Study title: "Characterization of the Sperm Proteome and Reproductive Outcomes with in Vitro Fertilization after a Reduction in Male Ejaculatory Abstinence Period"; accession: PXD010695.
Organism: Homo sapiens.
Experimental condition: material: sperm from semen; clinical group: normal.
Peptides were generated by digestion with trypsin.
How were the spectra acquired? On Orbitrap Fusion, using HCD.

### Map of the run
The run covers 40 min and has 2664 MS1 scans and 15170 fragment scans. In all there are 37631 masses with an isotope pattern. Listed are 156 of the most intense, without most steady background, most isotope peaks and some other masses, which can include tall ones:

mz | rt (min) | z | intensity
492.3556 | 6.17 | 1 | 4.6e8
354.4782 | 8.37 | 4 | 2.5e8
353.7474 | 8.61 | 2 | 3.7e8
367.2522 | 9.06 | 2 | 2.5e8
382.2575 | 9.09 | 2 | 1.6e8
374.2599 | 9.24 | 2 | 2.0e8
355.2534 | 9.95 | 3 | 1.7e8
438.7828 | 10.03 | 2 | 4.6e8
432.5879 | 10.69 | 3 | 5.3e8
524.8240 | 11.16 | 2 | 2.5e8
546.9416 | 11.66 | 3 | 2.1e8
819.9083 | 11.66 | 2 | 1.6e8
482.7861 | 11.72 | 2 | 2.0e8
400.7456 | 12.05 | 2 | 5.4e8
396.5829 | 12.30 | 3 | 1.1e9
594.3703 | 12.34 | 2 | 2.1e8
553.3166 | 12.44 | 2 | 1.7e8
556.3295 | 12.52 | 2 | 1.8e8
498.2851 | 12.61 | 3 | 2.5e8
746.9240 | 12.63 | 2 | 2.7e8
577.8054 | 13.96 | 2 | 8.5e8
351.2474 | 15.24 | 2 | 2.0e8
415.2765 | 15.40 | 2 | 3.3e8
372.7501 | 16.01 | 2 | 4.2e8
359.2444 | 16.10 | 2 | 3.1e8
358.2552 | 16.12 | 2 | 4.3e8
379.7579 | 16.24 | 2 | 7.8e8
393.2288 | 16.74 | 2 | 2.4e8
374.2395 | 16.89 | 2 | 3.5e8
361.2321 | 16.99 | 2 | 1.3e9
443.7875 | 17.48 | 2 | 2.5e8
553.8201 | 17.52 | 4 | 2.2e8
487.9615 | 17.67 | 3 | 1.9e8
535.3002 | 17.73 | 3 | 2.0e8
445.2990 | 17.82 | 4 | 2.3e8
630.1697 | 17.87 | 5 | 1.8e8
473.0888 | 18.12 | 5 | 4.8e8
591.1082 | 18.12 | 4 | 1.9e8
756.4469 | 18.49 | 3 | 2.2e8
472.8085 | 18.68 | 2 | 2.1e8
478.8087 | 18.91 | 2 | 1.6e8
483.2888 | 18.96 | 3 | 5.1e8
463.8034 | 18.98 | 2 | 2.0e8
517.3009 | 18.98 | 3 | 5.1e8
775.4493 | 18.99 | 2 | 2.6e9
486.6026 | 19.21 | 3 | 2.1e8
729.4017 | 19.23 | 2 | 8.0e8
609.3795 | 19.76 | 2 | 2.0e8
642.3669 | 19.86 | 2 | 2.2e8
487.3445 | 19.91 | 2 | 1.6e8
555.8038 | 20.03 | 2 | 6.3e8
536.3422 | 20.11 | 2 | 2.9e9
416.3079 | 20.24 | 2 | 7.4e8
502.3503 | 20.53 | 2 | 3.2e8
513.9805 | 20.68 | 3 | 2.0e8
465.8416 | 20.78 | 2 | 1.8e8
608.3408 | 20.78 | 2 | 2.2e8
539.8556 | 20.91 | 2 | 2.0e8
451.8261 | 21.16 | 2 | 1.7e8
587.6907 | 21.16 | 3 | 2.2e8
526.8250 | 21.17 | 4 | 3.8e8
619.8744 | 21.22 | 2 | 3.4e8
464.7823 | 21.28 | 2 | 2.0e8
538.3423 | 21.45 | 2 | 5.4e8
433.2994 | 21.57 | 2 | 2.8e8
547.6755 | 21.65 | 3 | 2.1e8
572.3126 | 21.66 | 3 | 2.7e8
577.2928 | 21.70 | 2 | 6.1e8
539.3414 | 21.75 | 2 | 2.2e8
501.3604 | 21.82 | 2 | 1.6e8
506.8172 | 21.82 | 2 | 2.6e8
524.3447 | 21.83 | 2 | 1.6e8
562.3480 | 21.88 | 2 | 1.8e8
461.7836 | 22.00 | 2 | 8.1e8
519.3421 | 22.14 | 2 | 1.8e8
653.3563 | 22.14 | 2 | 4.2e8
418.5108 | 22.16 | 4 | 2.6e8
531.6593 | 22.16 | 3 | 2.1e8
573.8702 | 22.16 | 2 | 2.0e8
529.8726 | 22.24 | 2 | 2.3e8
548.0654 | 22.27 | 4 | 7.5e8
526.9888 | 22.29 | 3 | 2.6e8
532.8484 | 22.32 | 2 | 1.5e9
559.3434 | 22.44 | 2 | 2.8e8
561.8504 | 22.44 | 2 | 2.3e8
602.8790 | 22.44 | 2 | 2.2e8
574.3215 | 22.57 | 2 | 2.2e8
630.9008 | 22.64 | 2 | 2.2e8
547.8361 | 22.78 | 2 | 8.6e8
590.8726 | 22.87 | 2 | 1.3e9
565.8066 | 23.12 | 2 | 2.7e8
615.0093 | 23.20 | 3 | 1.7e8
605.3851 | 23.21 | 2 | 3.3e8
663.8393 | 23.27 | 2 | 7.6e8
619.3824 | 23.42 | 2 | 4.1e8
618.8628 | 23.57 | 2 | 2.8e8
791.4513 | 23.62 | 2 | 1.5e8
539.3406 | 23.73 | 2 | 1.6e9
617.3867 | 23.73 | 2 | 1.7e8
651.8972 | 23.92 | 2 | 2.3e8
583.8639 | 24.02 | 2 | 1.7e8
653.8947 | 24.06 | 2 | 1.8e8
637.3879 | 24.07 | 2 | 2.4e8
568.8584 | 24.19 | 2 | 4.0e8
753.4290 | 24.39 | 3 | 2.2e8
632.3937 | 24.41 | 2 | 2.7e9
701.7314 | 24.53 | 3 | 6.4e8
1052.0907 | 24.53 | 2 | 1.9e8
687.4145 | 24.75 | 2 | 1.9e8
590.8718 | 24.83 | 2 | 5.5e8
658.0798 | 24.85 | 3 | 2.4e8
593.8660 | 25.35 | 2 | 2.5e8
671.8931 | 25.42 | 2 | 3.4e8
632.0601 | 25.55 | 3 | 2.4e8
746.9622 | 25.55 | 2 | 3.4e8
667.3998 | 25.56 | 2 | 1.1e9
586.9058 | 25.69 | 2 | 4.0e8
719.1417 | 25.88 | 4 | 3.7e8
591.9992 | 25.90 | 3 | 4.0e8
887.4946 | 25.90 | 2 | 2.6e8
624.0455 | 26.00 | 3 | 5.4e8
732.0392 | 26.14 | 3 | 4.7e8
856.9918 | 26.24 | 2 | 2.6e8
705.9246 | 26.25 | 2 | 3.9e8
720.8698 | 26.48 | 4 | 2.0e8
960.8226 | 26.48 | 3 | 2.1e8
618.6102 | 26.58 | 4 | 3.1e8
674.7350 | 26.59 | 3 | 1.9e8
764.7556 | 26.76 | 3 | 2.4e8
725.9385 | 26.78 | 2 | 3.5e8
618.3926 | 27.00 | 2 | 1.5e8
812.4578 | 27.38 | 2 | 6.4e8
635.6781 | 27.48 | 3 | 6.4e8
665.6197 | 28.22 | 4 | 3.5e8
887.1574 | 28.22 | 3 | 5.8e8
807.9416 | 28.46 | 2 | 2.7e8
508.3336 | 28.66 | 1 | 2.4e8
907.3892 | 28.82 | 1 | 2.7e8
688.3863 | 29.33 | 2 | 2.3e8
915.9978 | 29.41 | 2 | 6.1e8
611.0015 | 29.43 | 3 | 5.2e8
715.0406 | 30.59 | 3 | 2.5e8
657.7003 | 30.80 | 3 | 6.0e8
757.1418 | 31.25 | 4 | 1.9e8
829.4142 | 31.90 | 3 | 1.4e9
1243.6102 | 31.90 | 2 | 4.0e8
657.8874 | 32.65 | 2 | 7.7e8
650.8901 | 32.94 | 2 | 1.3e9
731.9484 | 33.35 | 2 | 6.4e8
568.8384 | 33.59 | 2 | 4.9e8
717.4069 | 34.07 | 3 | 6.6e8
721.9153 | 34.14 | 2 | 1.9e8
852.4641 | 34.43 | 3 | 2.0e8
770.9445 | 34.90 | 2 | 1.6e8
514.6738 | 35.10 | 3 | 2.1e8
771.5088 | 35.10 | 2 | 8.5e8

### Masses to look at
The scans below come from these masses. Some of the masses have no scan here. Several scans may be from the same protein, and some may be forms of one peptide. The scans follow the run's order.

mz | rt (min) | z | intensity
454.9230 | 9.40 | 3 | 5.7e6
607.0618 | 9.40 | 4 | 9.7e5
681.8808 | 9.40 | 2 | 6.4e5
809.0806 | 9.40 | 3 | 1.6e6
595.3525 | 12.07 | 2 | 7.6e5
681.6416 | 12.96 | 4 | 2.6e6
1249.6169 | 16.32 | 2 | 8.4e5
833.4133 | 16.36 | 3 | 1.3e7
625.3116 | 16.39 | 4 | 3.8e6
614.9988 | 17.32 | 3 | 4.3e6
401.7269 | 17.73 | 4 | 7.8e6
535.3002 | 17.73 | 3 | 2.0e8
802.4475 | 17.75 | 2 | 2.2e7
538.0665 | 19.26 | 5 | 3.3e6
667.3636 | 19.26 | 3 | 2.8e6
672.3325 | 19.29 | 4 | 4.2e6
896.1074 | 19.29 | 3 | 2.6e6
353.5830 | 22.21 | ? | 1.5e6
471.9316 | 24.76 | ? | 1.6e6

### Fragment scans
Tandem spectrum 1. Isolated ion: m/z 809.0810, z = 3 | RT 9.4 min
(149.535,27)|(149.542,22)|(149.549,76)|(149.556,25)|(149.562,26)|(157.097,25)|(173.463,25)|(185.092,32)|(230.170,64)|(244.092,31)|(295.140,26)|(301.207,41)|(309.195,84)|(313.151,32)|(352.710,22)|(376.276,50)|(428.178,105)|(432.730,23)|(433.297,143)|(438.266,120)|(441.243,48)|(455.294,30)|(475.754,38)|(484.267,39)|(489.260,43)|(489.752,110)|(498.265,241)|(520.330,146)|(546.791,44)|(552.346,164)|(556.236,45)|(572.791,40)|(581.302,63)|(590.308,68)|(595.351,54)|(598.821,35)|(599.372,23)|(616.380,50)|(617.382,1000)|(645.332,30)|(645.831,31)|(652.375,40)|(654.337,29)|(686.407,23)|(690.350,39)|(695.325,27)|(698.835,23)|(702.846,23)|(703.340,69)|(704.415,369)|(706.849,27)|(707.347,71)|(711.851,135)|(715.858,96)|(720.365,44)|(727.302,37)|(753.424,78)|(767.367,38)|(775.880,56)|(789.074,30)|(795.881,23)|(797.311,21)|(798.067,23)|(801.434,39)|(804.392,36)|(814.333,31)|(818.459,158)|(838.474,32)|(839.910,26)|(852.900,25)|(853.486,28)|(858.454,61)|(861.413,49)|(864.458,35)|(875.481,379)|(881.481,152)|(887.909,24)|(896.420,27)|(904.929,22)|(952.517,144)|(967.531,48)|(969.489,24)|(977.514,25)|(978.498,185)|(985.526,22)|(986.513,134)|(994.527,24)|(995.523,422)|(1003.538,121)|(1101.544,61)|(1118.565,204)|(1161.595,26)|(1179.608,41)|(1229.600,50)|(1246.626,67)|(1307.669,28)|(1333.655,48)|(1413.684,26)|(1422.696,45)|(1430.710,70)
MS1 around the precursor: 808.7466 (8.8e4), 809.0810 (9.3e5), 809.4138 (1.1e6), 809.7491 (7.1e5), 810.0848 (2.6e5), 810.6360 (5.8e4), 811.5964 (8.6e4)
Suggested sequence: [TMT6plex]-AHR[Deamidated]GTQNPSQDQGNSPSGK[TMT6plex]
Match confidence: strong, 90%
Source protein: Semenogelin-1 (SEMG1, P04279)
Peak labels:
internal PS-CO: 157.097
internal PS: 185.092
cleaved tag: 230.170
internal QD: 244.092
internal PSQ-H2O: 295.140
b1: 301.207
y4++: 309.195
internal PSQ: 313.151
y5++: 352.710
y1: 376.276
internal PSQD: 428.178
b6-NH3++: 432.730
y2: 433.297
b2: 438.266
b6++: 441.243
b7-H2O++: 489.260
b7-NH3++: 489.752
b7++: 498.265
y3: 520.330
b8++: 546.791
internal PSQDQ: 556.236
b9-H2O++: 581.302
b9++: 590.308
b3: 595.351
y4-H2O: 599.372
y4: 617.382
b10-H2O++: 645.332
b10-H2O++ M+1: 645.831
b4: 652.375
b10++: 654.337
y5-H2O: 686.407
b11-H2O++: 702.846
b11-NH3++: 703.340
y5: 704.415
y12-H2O++: 706.849
y12-NH3++: 707.347
b11++: 711.851
y12++: 715.858
b5: 753.424
b12-NH3++: 767.367
b12++: 775.880
b13-NH3++: 795.881
y6-NH3: 801.434
b13++: 804.392
y6: 818.459
b14-NH3++: 852.900
a6: 853.486
y7-NH3: 858.454
b14++: 861.413
b6-NH3: 864.458
y7: 875.481
b6: 881.481
b15-NH3++: 896.420
b15++: 904.929
a7: 967.531
b7-H2O: 977.514
b7-NH3: 978.498
y8-H2O: 985.526
y8-NH3: 986.513
b7: 995.523
y8: 1003.538
y9-NH3: 1101.544
y9: 1118.565
b9-H2O: 1161.595
b9: 1179.608
y10-NH3: 1229.600
y10: 1246.626
b10: 1307.669
y11: 1333.655
y12-NH3: 1413.684
b11: 1422.696
y12: 1430.710

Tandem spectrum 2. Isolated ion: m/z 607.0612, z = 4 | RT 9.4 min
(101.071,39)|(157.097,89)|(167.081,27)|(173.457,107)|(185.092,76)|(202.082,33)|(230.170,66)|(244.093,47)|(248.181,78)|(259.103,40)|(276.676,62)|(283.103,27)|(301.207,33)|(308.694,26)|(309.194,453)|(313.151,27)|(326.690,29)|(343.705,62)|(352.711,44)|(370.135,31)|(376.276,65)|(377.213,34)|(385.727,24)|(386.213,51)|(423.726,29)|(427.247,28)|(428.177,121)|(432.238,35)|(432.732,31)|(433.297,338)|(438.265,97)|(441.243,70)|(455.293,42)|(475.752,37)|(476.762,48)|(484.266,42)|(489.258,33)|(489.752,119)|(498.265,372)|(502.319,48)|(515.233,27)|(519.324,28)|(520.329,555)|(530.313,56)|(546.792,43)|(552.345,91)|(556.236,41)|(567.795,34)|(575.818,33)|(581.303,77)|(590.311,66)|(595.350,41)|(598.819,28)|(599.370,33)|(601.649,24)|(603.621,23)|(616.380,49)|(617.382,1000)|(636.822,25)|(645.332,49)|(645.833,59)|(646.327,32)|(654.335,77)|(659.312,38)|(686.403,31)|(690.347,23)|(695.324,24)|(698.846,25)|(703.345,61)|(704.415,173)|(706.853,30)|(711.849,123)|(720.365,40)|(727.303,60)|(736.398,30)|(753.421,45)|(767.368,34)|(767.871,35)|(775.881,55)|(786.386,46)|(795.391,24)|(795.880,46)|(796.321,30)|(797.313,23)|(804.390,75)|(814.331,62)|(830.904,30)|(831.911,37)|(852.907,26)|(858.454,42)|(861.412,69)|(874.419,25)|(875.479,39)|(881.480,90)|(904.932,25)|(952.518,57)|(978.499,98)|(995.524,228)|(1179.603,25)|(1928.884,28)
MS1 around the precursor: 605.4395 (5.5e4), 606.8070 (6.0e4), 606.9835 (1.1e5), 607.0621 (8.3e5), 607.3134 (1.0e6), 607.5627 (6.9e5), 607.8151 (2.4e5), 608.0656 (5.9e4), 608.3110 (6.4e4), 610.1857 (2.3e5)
The same neutral mass as scan 1, at another charge and at about the same time. Recurring here: scan 1's y1, y2, y3, y4, y4++, y5, y5++ and y7.
Suggested sequence: [TMT6plex]-AHR[Deamidated]GTQNPSQDQGNSPSGK[TMT6plex]
Match confidence: strong, 90%
Source protein: Semenogelin-1 (SEMG1, P04279)
Peak labels:
immonium Q: 101.071
internal PS-CO: 157.097
internal PS-H2O: 167.081
internal PS: 185.092
internal NS: 202.082
cleaved tag: 230.170
internal QD: 244.093
internal GNS: 259.103
b1: 301.207
y4++: 309.194
internal PSQ: 313.151
b4++: 326.690
y5-H2O++: 343.705
y5++: 352.711
y1: 376.276
b5++: 377.213
internal PSQD: 428.177
b6-H2O++: 432.238
b6-NH3++: 432.732
y2: 433.297
b2: 438.265
b6++: 441.243
b7-H2O++: 489.258
b7-NH3++: 489.752
b7++: 498.265
y3-H2O: 502.319
y3: 520.329
b8++: 546.792
internal PSQDQ: 556.236
b9-H2O++: 581.303
b9++: 590.311
b3: 595.350
y4-H2O: 599.370
b15+++: 603.621
y4: 617.382
b10-H2O++: 645.332
b10-H2O++ M+1: 645.833
b10++: 654.335
y5-H2O: 686.403
y5: 704.415
y12-H2O++: 706.853
b11++: 711.849
b5-NH3: 736.398
b5: 753.421
b12-NH3++: 767.368
b12-NH3++ M+1: 767.871
b12++: 775.881
b13-H2O++: 795.391
b13-NH3++: 795.880
b13++: 804.390
y7-NH3: 858.454
b14++: 861.412
y7: 875.479
b6: 881.480
b15++: 904.932
b7-NH3: 978.499
b7: 995.524
b9: 1179.603

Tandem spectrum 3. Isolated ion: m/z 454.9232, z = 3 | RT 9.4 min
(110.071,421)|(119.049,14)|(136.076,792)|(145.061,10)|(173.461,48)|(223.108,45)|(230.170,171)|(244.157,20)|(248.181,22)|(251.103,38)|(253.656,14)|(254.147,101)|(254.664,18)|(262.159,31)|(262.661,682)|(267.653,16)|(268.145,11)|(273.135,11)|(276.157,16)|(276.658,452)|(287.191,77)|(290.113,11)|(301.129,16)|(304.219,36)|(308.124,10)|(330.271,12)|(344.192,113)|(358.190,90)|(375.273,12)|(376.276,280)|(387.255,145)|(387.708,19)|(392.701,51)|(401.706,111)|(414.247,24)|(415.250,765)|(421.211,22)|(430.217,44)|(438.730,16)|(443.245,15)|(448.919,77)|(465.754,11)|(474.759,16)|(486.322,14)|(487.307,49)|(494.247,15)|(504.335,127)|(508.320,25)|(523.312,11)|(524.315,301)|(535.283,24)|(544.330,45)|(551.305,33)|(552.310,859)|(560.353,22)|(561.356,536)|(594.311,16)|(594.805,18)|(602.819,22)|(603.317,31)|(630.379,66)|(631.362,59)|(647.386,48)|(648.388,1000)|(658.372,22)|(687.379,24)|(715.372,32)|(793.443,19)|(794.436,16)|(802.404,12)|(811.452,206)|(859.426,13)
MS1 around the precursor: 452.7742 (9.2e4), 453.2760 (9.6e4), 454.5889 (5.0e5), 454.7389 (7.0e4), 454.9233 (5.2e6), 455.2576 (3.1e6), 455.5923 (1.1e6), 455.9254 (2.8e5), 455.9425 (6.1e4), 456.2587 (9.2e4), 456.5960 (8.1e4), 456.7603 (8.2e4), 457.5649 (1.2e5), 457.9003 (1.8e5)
Suggested sequence: [TMT6plex]-GQHYSGQK[TMT6plex]
Match confidence: very strong, 99%
Source protein: Semenogelin-1 (SEMG1, P04279)
Peak labels:
immonium H: 110.071
immonium Y: 136.076
internal SG: 145.061
internal YS-CO: 223.108
cleaved tag: 230.170
y2-NH3++: 244.157
internal YS: 251.103
b3-H2O++: 267.653
b3-NH3++: 268.145
internal HY-CO: 273.135
b3++: 276.658
b1: 287.191
internal YSG-H2O: 290.113
internal HY: 301.129
internal YSG: 308.124
b4++: 358.190
y1: 376.276
a2: 387.255
b5-H2O++: 392.701
b5++: 401.706
b2: 415.250
b6-H2O++: 421.211
b6++: 430.217
precursor-H2O+++: 448.919
y6-H2O++: 465.754
y6++: 474.759
y2-H2O: 486.322
y2-NH3: 487.307
b7++: 494.247
y2: 504.335
a3: 524.315
b3-NH3: 535.283
y3-NH3: 544.330
b3: 552.310
y3: 561.356
y4-H2O: 630.379
y4-NH3: 631.362
y4: 648.388
a4: 687.379
b4: 715.372
y5-H2O: 793.443
b5: 802.404
y5: 811.452
b6: 859.426

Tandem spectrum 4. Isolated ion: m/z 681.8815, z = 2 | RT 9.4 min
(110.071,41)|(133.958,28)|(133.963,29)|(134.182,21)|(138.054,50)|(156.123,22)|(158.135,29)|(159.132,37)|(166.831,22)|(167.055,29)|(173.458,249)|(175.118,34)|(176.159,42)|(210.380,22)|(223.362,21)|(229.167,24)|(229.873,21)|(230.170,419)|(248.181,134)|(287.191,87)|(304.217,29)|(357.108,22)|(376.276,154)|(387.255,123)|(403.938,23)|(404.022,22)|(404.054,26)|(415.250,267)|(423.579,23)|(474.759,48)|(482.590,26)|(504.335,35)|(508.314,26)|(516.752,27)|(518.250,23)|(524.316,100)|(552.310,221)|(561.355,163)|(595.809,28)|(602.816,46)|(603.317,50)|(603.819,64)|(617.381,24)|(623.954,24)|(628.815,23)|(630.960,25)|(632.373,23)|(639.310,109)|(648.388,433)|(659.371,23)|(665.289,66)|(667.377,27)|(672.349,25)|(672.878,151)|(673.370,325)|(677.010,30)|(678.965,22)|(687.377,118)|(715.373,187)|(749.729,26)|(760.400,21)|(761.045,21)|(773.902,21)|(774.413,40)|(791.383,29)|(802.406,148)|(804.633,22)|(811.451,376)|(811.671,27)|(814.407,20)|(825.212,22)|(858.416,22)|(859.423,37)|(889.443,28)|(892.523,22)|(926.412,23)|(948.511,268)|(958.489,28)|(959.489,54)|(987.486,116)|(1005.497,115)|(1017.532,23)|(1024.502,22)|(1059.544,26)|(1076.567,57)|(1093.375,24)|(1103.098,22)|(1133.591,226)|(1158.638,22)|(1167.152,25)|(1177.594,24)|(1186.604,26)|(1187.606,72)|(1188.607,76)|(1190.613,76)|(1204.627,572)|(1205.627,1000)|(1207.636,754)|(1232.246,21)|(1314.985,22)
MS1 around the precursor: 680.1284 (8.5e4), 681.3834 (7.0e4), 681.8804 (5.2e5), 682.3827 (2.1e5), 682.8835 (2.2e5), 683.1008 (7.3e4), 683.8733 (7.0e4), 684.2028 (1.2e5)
The same neutral mass as scan 3, at another charge and at about the same time. Shared peaks include that scan's b5, b6, y1, y2, y3, y4, y5 and y6++.
Suggested sequence: [TMT6plex]-GQHYSGQK[TMT6plex]
Match confidence: very strong, 99%
Source protein: Semenogelin-1 (SEMG1, P04279)
Peak labels:
immonium H: 110.071
cleaved tag: 230.170
b1: 287.191
y1: 376.276
a2: 387.255
b2: 415.250
y6++: 474.759
y2: 504.335
a3: 524.316
b3: 552.310
y3: 561.355
y4: 648.388
precursor-H2O++: 672.878
precursor-NH3++: 673.370
a4: 687.377
b4: 715.373
a5: 774.413
b5: 802.406
y5: 811.451
b6: 859.423
y6: 948.511
a7: 959.489
b7: 987.486
y7-NH3: 1059.544
y7: 1076.567

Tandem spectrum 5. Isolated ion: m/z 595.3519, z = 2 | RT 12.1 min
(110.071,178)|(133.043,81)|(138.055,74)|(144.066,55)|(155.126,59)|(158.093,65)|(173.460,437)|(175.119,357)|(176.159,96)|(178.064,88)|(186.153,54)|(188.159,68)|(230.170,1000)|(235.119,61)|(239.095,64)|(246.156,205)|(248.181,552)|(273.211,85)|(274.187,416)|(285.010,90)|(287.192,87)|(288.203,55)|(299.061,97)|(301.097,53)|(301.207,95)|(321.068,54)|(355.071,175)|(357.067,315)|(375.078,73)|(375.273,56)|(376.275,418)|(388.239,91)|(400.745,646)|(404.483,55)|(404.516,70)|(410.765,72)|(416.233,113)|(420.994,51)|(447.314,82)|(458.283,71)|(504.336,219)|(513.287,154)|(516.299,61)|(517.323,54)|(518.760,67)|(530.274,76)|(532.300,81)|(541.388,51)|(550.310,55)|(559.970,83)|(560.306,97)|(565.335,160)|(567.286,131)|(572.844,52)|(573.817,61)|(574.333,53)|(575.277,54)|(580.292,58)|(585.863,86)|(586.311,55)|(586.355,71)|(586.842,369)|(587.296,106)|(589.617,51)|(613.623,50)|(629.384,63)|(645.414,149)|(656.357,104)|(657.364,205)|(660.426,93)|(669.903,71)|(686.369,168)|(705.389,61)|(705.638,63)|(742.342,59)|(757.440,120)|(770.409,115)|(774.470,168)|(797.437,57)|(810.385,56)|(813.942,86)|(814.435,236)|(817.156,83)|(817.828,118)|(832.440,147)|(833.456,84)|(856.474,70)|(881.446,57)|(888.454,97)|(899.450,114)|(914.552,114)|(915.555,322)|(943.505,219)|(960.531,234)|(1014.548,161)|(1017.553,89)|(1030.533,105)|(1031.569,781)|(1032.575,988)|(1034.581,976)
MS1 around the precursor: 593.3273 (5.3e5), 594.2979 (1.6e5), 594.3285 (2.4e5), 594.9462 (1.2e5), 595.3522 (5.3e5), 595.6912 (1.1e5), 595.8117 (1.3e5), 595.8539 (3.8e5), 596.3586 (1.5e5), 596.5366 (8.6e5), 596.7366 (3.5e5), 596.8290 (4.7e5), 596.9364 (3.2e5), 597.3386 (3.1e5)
Suggested sequence: [TMT6plex]-GENGVQK[TMT6plex]
Match confidence: weak, 55%
Source protein: Semenogelin-1 (SEMG1, P04279), if the peptide is right
Peak labels:
cleaved tag: 230.170
b1: 287.192
y1: 376.275
a2: 388.239
b2: 416.233
y2: 504.336
b3: 530.274
precursor-H2O++: 586.355
precursor-NH3++: 586.842
b4: 587.296
y4: 660.426
b5: 686.369
y5-NH3: 757.440
y5: 774.470
b6: 814.435

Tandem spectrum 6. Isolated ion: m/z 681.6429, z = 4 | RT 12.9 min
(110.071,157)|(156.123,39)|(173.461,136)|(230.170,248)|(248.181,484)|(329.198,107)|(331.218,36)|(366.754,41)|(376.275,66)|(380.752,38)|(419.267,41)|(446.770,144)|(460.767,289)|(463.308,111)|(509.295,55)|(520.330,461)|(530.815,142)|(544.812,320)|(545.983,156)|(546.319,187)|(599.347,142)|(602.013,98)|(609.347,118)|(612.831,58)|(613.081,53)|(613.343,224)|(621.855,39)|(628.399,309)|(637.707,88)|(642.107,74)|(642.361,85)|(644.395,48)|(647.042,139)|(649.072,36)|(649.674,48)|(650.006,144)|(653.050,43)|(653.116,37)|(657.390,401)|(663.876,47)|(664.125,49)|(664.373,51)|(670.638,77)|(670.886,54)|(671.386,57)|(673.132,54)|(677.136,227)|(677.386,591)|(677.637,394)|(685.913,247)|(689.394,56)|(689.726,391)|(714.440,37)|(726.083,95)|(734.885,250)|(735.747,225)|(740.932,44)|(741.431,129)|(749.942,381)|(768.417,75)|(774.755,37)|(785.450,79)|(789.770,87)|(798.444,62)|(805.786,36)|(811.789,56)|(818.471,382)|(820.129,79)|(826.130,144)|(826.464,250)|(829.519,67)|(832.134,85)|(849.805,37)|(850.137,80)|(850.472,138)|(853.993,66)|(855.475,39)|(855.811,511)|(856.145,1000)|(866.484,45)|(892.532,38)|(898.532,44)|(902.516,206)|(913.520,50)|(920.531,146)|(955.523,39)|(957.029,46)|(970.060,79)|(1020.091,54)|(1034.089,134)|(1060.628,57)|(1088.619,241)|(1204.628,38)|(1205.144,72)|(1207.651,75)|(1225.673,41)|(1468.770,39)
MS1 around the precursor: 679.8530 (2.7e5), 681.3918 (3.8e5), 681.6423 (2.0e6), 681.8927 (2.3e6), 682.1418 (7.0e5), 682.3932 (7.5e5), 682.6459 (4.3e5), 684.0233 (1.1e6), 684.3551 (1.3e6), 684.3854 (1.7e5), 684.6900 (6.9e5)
Suggested sequence: [TMT6plex]-VQTSLC[Carbamidomethyl]PAHQDK[TMT6plex]LQHGSK[TMT6plex] picked at isotope +2
Match confidence: strong, 85%
Other possibilities: [TMT6plex]-VQ[Deamidated]TSLC[Carbamidomethyl]PAHQDK[TMT6plex]LQHGSK[TMT6plex] picked at isotope +1 (very weak, 5%)
Source protein: Semenogelin-1 (SEMG1, P04279)
Peak labels (best match):
immonium H: 110.071
cleaved tag: 230.170
y4++: 329.198
y1: 376.275
y7+++: 419.267
y2: 463.308
y3: 520.330
y10+++: 545.983
y10+++ M+1: 546.319
y12+++: 602.013
y7++: 628.399
y4: 657.390
y8++: 685.913
internal QDK[TMT6plex]L: 714.440
y9-H2O++: 740.932
b5-NH3: 741.431
y9++: 749.942
y5-NH3: 768.417
y5: 785.450
y10++: 818.471
y11++: 853.993
y6: 898.532
y12++: 902.516

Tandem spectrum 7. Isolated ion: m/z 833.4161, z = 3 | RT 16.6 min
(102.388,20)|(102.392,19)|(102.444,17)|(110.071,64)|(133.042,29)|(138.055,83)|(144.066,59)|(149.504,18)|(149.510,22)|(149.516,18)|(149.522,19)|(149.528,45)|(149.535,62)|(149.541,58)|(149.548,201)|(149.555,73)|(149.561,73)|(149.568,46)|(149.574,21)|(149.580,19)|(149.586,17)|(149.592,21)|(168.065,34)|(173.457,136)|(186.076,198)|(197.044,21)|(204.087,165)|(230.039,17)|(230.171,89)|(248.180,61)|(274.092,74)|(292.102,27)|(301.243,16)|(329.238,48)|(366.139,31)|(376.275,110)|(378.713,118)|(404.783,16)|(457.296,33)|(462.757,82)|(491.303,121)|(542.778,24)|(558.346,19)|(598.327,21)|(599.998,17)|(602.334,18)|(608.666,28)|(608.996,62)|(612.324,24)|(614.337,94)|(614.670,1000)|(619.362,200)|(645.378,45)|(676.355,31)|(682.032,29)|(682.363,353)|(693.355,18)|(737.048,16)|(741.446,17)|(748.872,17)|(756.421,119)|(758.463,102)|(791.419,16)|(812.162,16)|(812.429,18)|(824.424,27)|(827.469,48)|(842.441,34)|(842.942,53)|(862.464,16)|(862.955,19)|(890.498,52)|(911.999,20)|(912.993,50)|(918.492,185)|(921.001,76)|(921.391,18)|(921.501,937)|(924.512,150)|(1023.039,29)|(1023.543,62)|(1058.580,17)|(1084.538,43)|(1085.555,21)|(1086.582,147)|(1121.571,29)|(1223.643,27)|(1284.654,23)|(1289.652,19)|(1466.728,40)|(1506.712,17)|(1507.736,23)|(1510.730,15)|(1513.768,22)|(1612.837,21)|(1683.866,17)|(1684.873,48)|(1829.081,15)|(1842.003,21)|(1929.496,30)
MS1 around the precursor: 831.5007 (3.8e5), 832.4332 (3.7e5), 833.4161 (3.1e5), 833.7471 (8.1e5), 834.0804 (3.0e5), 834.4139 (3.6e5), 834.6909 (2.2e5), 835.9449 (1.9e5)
Suggested sequence: [TMT6plex]-VQTSLC[Carbamidomethyl]PAHQDK[TMT6plex] + O-linked sugar of composition HexNAc1Hex1NeuAc1 (+656.228 Da) (site open)
Match confidence: strong, 90%
Source protein: Semenogelin-1 (SEMG1, P04279)
Peak labels:
immonium H: 110.071
immonium C(cam): 133.042
HexNAc fragment: 138.055
HexNAc fragment: 144.066
HexNAc-2H2O: 168.065
HexNAc-H2O: 186.076
HexNAc: 204.087
cleaved tag: 230.171
NeuAc-H2O: 274.092
NeuAc: 292.102
a1: 301.243
b1: 329.238
HexHexNAc: 366.139
y1: 376.275
y4++: 378.713
b2: 457.296
y6++: 462.757
y2: 491.303
y7++: 542.778
b3: 558.346
y3-NH3: 602.334
b9++: 612.324
Y0+++: 614.670
y3: 619.362
b4: 645.378
b10++: 676.355
Y1+++: 682.363
y10++: 693.355
y11-NH3++: 748.872
y4: 756.421
b5: 758.463
a6: 890.498
b6: 918.492
Y0++: 921.501
y6: 924.512
Y1++: 1023.039
Y1++ M+1: 1023.543
y7: 1084.538
b8: 1086.582
b9: 1223.643
y9: 1284.654
b11: 1466.728
y11: 1513.768
Y0: 1842.003

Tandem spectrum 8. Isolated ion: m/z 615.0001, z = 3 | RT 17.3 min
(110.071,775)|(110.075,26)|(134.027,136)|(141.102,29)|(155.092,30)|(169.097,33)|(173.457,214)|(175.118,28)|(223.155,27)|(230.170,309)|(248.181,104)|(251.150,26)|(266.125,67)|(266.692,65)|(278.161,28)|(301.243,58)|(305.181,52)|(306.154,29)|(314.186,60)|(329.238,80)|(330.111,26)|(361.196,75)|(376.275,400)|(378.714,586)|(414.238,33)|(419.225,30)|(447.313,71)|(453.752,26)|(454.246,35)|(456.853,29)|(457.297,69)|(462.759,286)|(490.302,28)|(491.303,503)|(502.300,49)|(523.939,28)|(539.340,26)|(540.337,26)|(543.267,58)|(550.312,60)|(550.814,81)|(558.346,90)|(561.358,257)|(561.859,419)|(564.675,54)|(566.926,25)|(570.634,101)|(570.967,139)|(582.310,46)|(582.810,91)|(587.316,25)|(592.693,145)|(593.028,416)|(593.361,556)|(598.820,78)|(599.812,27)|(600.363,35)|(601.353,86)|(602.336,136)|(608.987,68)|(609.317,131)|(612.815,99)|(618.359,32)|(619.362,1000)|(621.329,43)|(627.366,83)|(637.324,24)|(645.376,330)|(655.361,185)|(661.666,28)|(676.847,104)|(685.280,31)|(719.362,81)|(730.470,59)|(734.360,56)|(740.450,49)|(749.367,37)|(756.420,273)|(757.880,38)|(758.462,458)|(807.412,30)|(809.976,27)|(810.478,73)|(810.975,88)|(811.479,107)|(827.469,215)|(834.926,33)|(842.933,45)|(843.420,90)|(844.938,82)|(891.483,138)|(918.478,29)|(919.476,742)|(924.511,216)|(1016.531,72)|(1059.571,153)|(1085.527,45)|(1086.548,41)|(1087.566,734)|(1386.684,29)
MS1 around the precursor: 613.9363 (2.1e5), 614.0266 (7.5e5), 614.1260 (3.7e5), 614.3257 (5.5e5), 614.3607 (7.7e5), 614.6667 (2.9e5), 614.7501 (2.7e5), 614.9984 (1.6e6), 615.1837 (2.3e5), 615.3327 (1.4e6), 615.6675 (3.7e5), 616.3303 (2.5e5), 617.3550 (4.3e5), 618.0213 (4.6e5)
Suggested sequence: unknown

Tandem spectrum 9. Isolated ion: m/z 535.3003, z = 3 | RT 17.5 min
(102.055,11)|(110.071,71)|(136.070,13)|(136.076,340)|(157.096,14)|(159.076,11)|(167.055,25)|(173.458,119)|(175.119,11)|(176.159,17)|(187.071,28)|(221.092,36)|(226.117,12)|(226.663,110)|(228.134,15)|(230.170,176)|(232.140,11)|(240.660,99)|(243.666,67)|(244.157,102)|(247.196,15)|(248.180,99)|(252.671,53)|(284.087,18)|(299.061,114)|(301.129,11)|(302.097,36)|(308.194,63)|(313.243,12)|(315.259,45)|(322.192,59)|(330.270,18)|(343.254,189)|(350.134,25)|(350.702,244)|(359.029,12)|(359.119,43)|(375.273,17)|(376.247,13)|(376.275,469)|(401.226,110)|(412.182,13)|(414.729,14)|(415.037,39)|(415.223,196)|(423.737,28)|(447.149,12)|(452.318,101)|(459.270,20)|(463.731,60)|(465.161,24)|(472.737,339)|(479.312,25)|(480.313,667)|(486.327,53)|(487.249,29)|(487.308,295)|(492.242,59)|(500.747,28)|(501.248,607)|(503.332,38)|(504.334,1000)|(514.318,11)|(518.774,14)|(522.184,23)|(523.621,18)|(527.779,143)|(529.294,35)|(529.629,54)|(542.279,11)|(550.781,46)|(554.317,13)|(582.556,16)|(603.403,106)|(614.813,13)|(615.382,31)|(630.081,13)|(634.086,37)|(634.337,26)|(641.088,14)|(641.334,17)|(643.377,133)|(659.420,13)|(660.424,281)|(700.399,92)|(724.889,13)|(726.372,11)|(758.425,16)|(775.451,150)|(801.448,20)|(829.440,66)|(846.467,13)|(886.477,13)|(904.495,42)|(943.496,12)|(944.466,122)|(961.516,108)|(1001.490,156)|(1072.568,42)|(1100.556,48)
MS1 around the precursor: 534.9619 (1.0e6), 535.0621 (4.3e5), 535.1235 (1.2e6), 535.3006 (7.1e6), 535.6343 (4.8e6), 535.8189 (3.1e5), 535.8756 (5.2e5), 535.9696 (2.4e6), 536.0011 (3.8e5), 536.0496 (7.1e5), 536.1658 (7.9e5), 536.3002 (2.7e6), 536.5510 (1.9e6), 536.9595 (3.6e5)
Suggested sequence: [TMT6plex]-LHYGEN[Deamidated]GVQK[TMT6plex]
Match confidence: very strong, 99%
Source protein: Semenogelin-1 (SEMG1, P04279)
Peak labels:
immonium E: 102.055
immonium H: 110.071
immonium Y: 136.076
internal GV: 157.096
internal GE-CO: 159.076
internal GE: 187.071
internal YG: 221.092
internal VQ: 228.134
cleaved tag: 230.170
b2++: 240.660
y2-NH3++: 244.157
y2++: 252.671
internal GEN[Deamidated]-H2O: 284.087
internal HY: 301.129
internal GEN[Deamidated]: 302.097
a1: 315.259
b3++: 322.192
b1: 343.254
internal YGE: 350.134
b4++: 350.702
internal GEN[Deamidated]G: 359.119
y1: 376.275
b5++: 415.223
a2: 452.318
b6-H2O++: 463.731
internal YGEN[Deamidated]: 465.161
b6++: 472.737
b2: 480.313
y2-H2O: 486.327
y2-NH3: 487.308
b7-H2O++: 492.242
b7++: 501.248
y2: 504.334
precursor-H2O+++: 529.294
precursor-NH3+++: 529.629
b8++: 550.781
y3: 603.403
b9++: 614.813
a3: 615.382
b3: 643.377
y4: 660.424
b4: 700.399
y5-NH3: 758.425
y5: 775.451
a5: 801.448
b5: 829.440
y6-H2O: 886.477
y6: 904.495
y7-H2O: 943.496
b6: 944.466
y7: 961.516
b7: 1001.490
a8: 1072.568
b8: 1100.556

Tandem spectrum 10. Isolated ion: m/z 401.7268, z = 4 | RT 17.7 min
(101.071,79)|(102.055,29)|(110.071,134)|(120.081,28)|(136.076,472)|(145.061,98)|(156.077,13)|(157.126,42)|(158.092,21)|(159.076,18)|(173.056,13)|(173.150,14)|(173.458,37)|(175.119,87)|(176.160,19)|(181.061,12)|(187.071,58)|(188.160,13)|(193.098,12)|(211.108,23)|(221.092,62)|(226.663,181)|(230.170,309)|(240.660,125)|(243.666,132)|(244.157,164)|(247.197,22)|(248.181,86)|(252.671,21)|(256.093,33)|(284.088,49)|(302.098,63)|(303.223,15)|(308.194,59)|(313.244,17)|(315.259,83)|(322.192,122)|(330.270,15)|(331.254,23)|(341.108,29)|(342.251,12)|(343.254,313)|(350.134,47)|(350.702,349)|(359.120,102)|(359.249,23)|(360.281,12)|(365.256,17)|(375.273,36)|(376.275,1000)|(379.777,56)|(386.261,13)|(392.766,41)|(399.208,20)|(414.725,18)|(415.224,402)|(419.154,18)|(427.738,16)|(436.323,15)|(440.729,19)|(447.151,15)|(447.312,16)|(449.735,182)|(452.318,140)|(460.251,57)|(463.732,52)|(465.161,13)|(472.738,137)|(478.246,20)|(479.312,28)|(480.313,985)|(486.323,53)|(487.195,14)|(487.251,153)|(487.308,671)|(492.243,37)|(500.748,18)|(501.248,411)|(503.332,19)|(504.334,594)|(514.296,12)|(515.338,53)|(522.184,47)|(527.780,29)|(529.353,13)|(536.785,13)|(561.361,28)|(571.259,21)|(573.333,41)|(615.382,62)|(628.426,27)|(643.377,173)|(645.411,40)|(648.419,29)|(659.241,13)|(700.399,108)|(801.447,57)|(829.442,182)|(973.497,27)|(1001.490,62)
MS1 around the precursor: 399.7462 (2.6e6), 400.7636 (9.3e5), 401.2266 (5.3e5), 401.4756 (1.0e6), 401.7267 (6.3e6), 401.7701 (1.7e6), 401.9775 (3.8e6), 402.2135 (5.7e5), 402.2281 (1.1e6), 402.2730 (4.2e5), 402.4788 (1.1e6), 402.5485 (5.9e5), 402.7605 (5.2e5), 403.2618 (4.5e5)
The same neutral mass as scan 9, in a different charge state and at about the same time. Recurring here: scan 9's b5, b5++, b6++, b7, b7++, y1, y2 and y2++.
Suggested sequence: [TMT6plex]-LHYGEN[Deamidated]GVQK[TMT6plex]
Match confidence: very strong, 98%
Source protein: Semenogelin-1 (SEMG1, P04279)
Peak labels:
immonium Q: 101.071
immonium E: 102.055
immonium H: 110.071
immonium Y: 136.076
internal N[Deamidated]G-CO: 145.061
internal GE-CO: 159.076
internal N[Deamidated]G: 173.056
internal GE: 187.071
internal YG-CO: 193.098
internal YG: 221.092
cleaved tag: 230.170
b2++: 240.660
y2-NH3++: 244.157
y2++: 252.671
internal GEN[Deamidated]-H2O: 284.088
internal GEN[Deamidated]: 302.098
a1: 315.259
b3++: 322.192
b1: 343.254
internal YGE: 350.134
b4++: 350.702
internal GEN[Deamidated]G: 359.120
y1-NH3: 359.249
y1: 376.275
b5++: 415.224
a2: 452.318
b6-H2O++: 463.732
internal YGEN[Deamidated]: 465.161
b6++: 472.738
b2: 480.313
y2-H2O: 486.323
internal HYGE: 487.195
y2-NH3: 487.308
b7-H2O++: 492.243
b7++: 501.248
y2: 504.334
a3: 615.382
b3: 643.377
b4: 700.399
a5: 801.447
b5: 829.442
a7: 973.497
b7: 1001.490

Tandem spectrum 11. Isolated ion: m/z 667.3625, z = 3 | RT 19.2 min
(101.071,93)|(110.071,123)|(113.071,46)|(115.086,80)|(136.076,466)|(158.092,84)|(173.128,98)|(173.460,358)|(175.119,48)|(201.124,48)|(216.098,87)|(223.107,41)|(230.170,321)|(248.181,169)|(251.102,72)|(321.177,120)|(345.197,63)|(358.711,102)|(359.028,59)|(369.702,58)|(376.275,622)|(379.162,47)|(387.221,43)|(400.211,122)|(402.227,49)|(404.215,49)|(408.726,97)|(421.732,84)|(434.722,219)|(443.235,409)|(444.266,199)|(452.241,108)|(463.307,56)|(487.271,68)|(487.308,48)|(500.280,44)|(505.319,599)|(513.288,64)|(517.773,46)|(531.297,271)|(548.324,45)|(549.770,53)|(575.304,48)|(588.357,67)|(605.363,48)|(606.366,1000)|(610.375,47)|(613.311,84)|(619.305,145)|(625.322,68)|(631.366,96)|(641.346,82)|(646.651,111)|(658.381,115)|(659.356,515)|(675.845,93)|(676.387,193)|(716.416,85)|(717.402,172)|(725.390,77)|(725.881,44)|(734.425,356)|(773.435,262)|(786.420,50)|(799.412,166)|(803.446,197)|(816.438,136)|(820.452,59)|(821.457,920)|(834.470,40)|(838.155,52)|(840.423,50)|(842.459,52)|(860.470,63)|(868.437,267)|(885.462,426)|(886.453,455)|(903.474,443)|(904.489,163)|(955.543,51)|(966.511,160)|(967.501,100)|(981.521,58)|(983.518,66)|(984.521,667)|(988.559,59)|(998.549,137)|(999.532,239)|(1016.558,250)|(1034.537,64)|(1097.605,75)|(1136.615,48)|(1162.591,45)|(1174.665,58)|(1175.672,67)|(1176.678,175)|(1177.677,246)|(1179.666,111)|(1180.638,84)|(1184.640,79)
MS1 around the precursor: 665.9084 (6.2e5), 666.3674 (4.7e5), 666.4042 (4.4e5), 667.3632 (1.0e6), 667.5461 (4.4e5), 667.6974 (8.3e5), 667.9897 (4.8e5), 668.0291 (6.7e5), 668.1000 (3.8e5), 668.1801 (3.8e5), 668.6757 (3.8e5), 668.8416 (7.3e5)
Suggested sequence: [TMT6plex]-DVSQR[Deamidated]SIYSQTEK[TMT6plex]
Match confidence: strong, 90%
Source protein: Semenogelin-1 (SEMG1, P04279)
Peak labels:
immonium Q: 101.071
immonium Y: 136.076
internal SI-CO: 173.128
internal SI: 201.124
internal SQ: 216.098
internal YS-CO: 223.107
cleaved tag: 230.170
internal YS: 251.102
b1: 345.197
y4-H2O++: 358.711
y1: 376.275
internal YSQ: 379.162
b5-NH3++: 400.211
y5-H2O++: 402.227
b5++: 408.726
b6-H2O++: 443.235
b2: 444.266
b6++: 452.241
y2-H2O: 487.308
y2: 505.319
b3-H2O: 513.288
b3: 531.297
y3-H2O: 588.357
y3: 606.366
b9-NH3++: 625.322
a4: 631.366
b4-H2O: 641.346
b4: 659.356
y4-H2O: 716.416
y4-NH3: 717.402
y4: 734.425
b5-NH3: 799.412
y5-H2O: 803.446
b5: 816.438
y5: 821.457
b6-H2O: 885.462
b6-NH3: 886.453
b6: 903.474
y6-H2O: 966.511
y6-NH3: 967.501
y6: 984.521
a7: 988.559
b7-H2O: 998.549
b7-NH3: 999.532
b7: 1016.558
y7: 1097.605
b8-NH3: 1162.591
y8: 1184.640

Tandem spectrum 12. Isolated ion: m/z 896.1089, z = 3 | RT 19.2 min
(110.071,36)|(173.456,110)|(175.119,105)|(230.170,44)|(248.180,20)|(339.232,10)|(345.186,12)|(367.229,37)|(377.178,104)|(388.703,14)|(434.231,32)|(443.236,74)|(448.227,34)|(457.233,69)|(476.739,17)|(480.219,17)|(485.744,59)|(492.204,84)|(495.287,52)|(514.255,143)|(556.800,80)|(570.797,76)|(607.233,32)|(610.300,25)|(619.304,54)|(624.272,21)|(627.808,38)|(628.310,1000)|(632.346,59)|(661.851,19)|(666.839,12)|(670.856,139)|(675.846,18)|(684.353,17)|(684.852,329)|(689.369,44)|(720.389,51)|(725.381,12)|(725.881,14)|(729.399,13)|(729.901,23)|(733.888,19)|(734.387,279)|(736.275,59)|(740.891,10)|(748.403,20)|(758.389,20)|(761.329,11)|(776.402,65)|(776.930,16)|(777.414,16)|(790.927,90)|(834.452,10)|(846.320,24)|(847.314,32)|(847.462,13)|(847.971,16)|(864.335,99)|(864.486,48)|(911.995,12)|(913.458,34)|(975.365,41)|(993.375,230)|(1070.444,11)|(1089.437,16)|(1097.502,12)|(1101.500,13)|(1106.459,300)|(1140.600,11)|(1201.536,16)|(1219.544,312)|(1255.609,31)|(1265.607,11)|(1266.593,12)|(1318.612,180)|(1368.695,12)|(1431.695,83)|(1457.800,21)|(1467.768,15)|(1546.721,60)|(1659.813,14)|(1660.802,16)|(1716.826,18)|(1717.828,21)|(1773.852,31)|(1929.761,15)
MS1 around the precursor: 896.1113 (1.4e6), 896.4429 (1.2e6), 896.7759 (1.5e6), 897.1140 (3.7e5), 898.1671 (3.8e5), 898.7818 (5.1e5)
Suggested sequence: [TMT6plex]-HQHGSHGGLDIVIIEQEDDSDR
Match confidence: very strong, 99%
Source protein: Semenogelin-1 (SEMG1, P04279)
Peak labels:
immonium H: 110.071
y1: 175.119
cleaved tag: 230.170
a1: 339.232
b4++: 345.186
b1: 367.229
y3: 377.178
b5++: 388.703
b6-H2O++: 448.227
b6++: 457.233
b7-H2O++: 476.739
b7++: 485.744
y4: 492.204
b2: 495.287
b8++: 514.255
b9++: 570.797
y5: 607.233
b10-H2O++: 619.304
b10++: 628.310
b3: 632.346
b11-H2O++: 675.846
b11++: 684.852
b4: 689.369
b12-H2O++: 725.381
b12-H2O++ M+1: 725.881
b12++: 734.387
y6: 736.275
a5: 748.403
b5-H2O: 758.389
b5: 776.402
b13++: 790.927
y7-H2O: 846.320
y7-NH3: 847.314
y7: 864.335
b15++: 911.995
b6: 913.458
y8-H2O: 975.365
y8: 993.375
y9-NH3: 1089.437
y9: 1106.459
y10-H2O: 1201.536
y10: 1219.544
b10: 1255.609
y11: 1318.612
b11: 1368.695
y12: 1431.695
b12: 1467.768
y13: 1546.721
y14: 1659.813
y15: 1716.826
y15 M+1: 1717.828
y16: 1773.852

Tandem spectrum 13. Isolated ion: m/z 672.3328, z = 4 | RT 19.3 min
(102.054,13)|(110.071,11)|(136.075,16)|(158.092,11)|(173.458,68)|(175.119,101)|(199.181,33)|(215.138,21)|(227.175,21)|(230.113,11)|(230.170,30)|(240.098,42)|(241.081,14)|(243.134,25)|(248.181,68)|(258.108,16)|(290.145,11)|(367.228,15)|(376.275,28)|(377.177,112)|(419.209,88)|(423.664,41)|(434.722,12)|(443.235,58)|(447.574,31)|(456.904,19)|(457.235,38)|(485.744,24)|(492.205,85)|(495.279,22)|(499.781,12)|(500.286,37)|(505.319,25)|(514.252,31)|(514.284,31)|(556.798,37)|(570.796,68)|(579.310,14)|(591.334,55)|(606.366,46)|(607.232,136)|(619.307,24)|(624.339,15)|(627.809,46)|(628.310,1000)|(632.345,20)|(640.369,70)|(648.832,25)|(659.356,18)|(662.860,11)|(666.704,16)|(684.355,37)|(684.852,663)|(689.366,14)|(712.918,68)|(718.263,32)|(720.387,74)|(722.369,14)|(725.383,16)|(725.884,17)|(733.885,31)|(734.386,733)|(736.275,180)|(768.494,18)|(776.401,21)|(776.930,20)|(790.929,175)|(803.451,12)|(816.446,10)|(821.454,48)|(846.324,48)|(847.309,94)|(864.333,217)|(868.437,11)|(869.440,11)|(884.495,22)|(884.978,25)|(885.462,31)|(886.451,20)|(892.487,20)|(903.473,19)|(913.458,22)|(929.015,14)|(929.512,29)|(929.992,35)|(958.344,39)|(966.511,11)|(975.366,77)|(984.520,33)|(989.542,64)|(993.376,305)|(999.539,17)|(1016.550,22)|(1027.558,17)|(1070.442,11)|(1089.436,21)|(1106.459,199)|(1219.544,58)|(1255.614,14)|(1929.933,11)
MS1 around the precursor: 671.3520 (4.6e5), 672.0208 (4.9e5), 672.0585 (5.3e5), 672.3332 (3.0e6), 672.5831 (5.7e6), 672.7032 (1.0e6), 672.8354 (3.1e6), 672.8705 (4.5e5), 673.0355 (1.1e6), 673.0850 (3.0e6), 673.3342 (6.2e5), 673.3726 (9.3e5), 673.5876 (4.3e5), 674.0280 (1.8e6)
Same neutral mass as scan 12, in a different charge state and at about the same time. Shared peaks include that scan's y3, y4, y5, y6, y7, y8, y9 and y10.
Suggested sequence: [TMT6plex]-HQHGSHGGLDIVIIEQEDDSDR
Match confidence: very strong, 99%
Source protein: Semenogelin-1 (SEMG1, P04279)
Peak labels:
immonium E: 102.054
immonium H: 110.071
y1-NH3: 158.092
y1: 175.119
internal II-CO: 199.181
internal IE-CO: 215.138
internal II: 227.175
internal EQ-CO: 230.113
cleaved tag: 230.170
internal EQ-H2O: 240.098
internal IE: 243.134
internal EQ: 258.108
y2: 290.145
b1: 367.228
y3: 377.177
b10+++: 419.209
y7-H2O++: 423.664
b11+++: 456.904
b6++: 457.235
b7++: 485.744
y4: 492.205
b8++: 514.252
b9++: 570.796
y5: 607.232
b10-H2O++: 619.307
b10++: 628.310
b3: 632.345
b11++: 684.852
b4: 689.366
y6-H2O: 718.263
b12-H2O++: 725.383
b12-H2O++ M+1: 725.884
b12++: 734.386
y6: 736.275
b5: 776.401
b13++: 790.929
y7-H2O: 846.324
y7-NH3: 847.309
y7: 864.333
a6: 885.462
b15-NH3++: 903.473
b6: 913.458
y8-H2O: 975.366
y8: 993.376
y9-NH3: 1089.436
y9: 1106.459
y10: 1219.544
b10: 1255.614

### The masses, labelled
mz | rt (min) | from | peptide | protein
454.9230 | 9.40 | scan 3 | [TMT6plex]-GQHYSGQK[TMT6plex] | SEMG1
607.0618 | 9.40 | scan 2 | [TMT6plex]-AHR[Deamidated]GTQNPSQDQGNSPSGK[TMT6plex] | SEMG1
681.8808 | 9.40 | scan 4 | [TMT6plex]-GQHYSGQK[TMT6plex] | SEMG1
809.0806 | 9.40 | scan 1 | [TMT6plex]-AHR[Deamidated]GTQNPSQDQGNSPSGK[TMT6plex] | SEMG1
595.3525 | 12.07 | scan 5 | [TMT6plex]-GENGVQK[TMT6plex] (uncertain) | SEMG1, if the peptide is right
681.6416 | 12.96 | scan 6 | [TMT6plex]-VQTSLC[Carbamidomethyl]PAHQDK[TMT6plex]LQHGSK[TMT6plex] picked at isotope +2 | SEMG1
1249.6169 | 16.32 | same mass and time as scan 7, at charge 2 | [TMT6plex]-VQTSLC[Carbamidomethyl]PAHQDK[TMT6plex] plus O-linked sugar of composition HexNAc1Hex1NeuAc1 (+656.228 Da), site not determined | SEMG1
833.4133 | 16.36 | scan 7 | [TMT6plex]-VQTSLC[Carbamidomethyl]PAHQDK[TMT6plex] + O-linked sugar of composition HexNAc1Hex1NeuAc1 (+656.228 Da) (site open) | SEMG1
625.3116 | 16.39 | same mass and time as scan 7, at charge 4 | [TMT6plex]-VQTSLC[Carbamidomethyl]PAHQDK[TMT6plex] + O-linked sugar of composition HexNAc1Hex1NeuAc1 (+656.228 Da) (site open) | SEMG1
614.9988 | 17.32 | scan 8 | not assigned | -
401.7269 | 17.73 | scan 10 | [TMT6plex]-LHYGEN[Deamidated]GVQK[TMT6plex] | SEMG1
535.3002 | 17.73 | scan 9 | [TMT6plex]-LHYGEN[Deamidated]GVQK[TMT6plex] | SEMG1
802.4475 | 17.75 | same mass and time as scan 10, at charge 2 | [TMT6plex]-LHYGEN[Deamidated]GVQK[TMT6plex] | SEMG1
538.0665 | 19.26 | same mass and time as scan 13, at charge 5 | [TMT6plex]-HQHGSHGGLDIVIIEQEDDSDR | SEMG1
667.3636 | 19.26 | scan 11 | [TMT6plex]-DVSQR[Deamidated]SIYSQTEK[TMT6plex] | SEMG1
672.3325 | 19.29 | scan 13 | [TMT6plex]-HQHGSHGGLDIVIIEQEDDSDR | SEMG1
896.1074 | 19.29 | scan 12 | [TMT6plex]-HQHGSHGGLDIVIIEQEDDSDR | SEMG1
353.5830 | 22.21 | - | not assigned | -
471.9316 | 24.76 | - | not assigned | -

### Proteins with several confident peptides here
- Scans 1, 2, 3, 4, 6, 7, 9, 10, 11, 12 and 13: 7 peptides of Semenogelin-1 (SEMG1, P04279). These scans cover residues 45-52, 135-153, 234-251, 298-307, 368-380 and 426-447 of its 462 residues. Scan 5 may belong here too.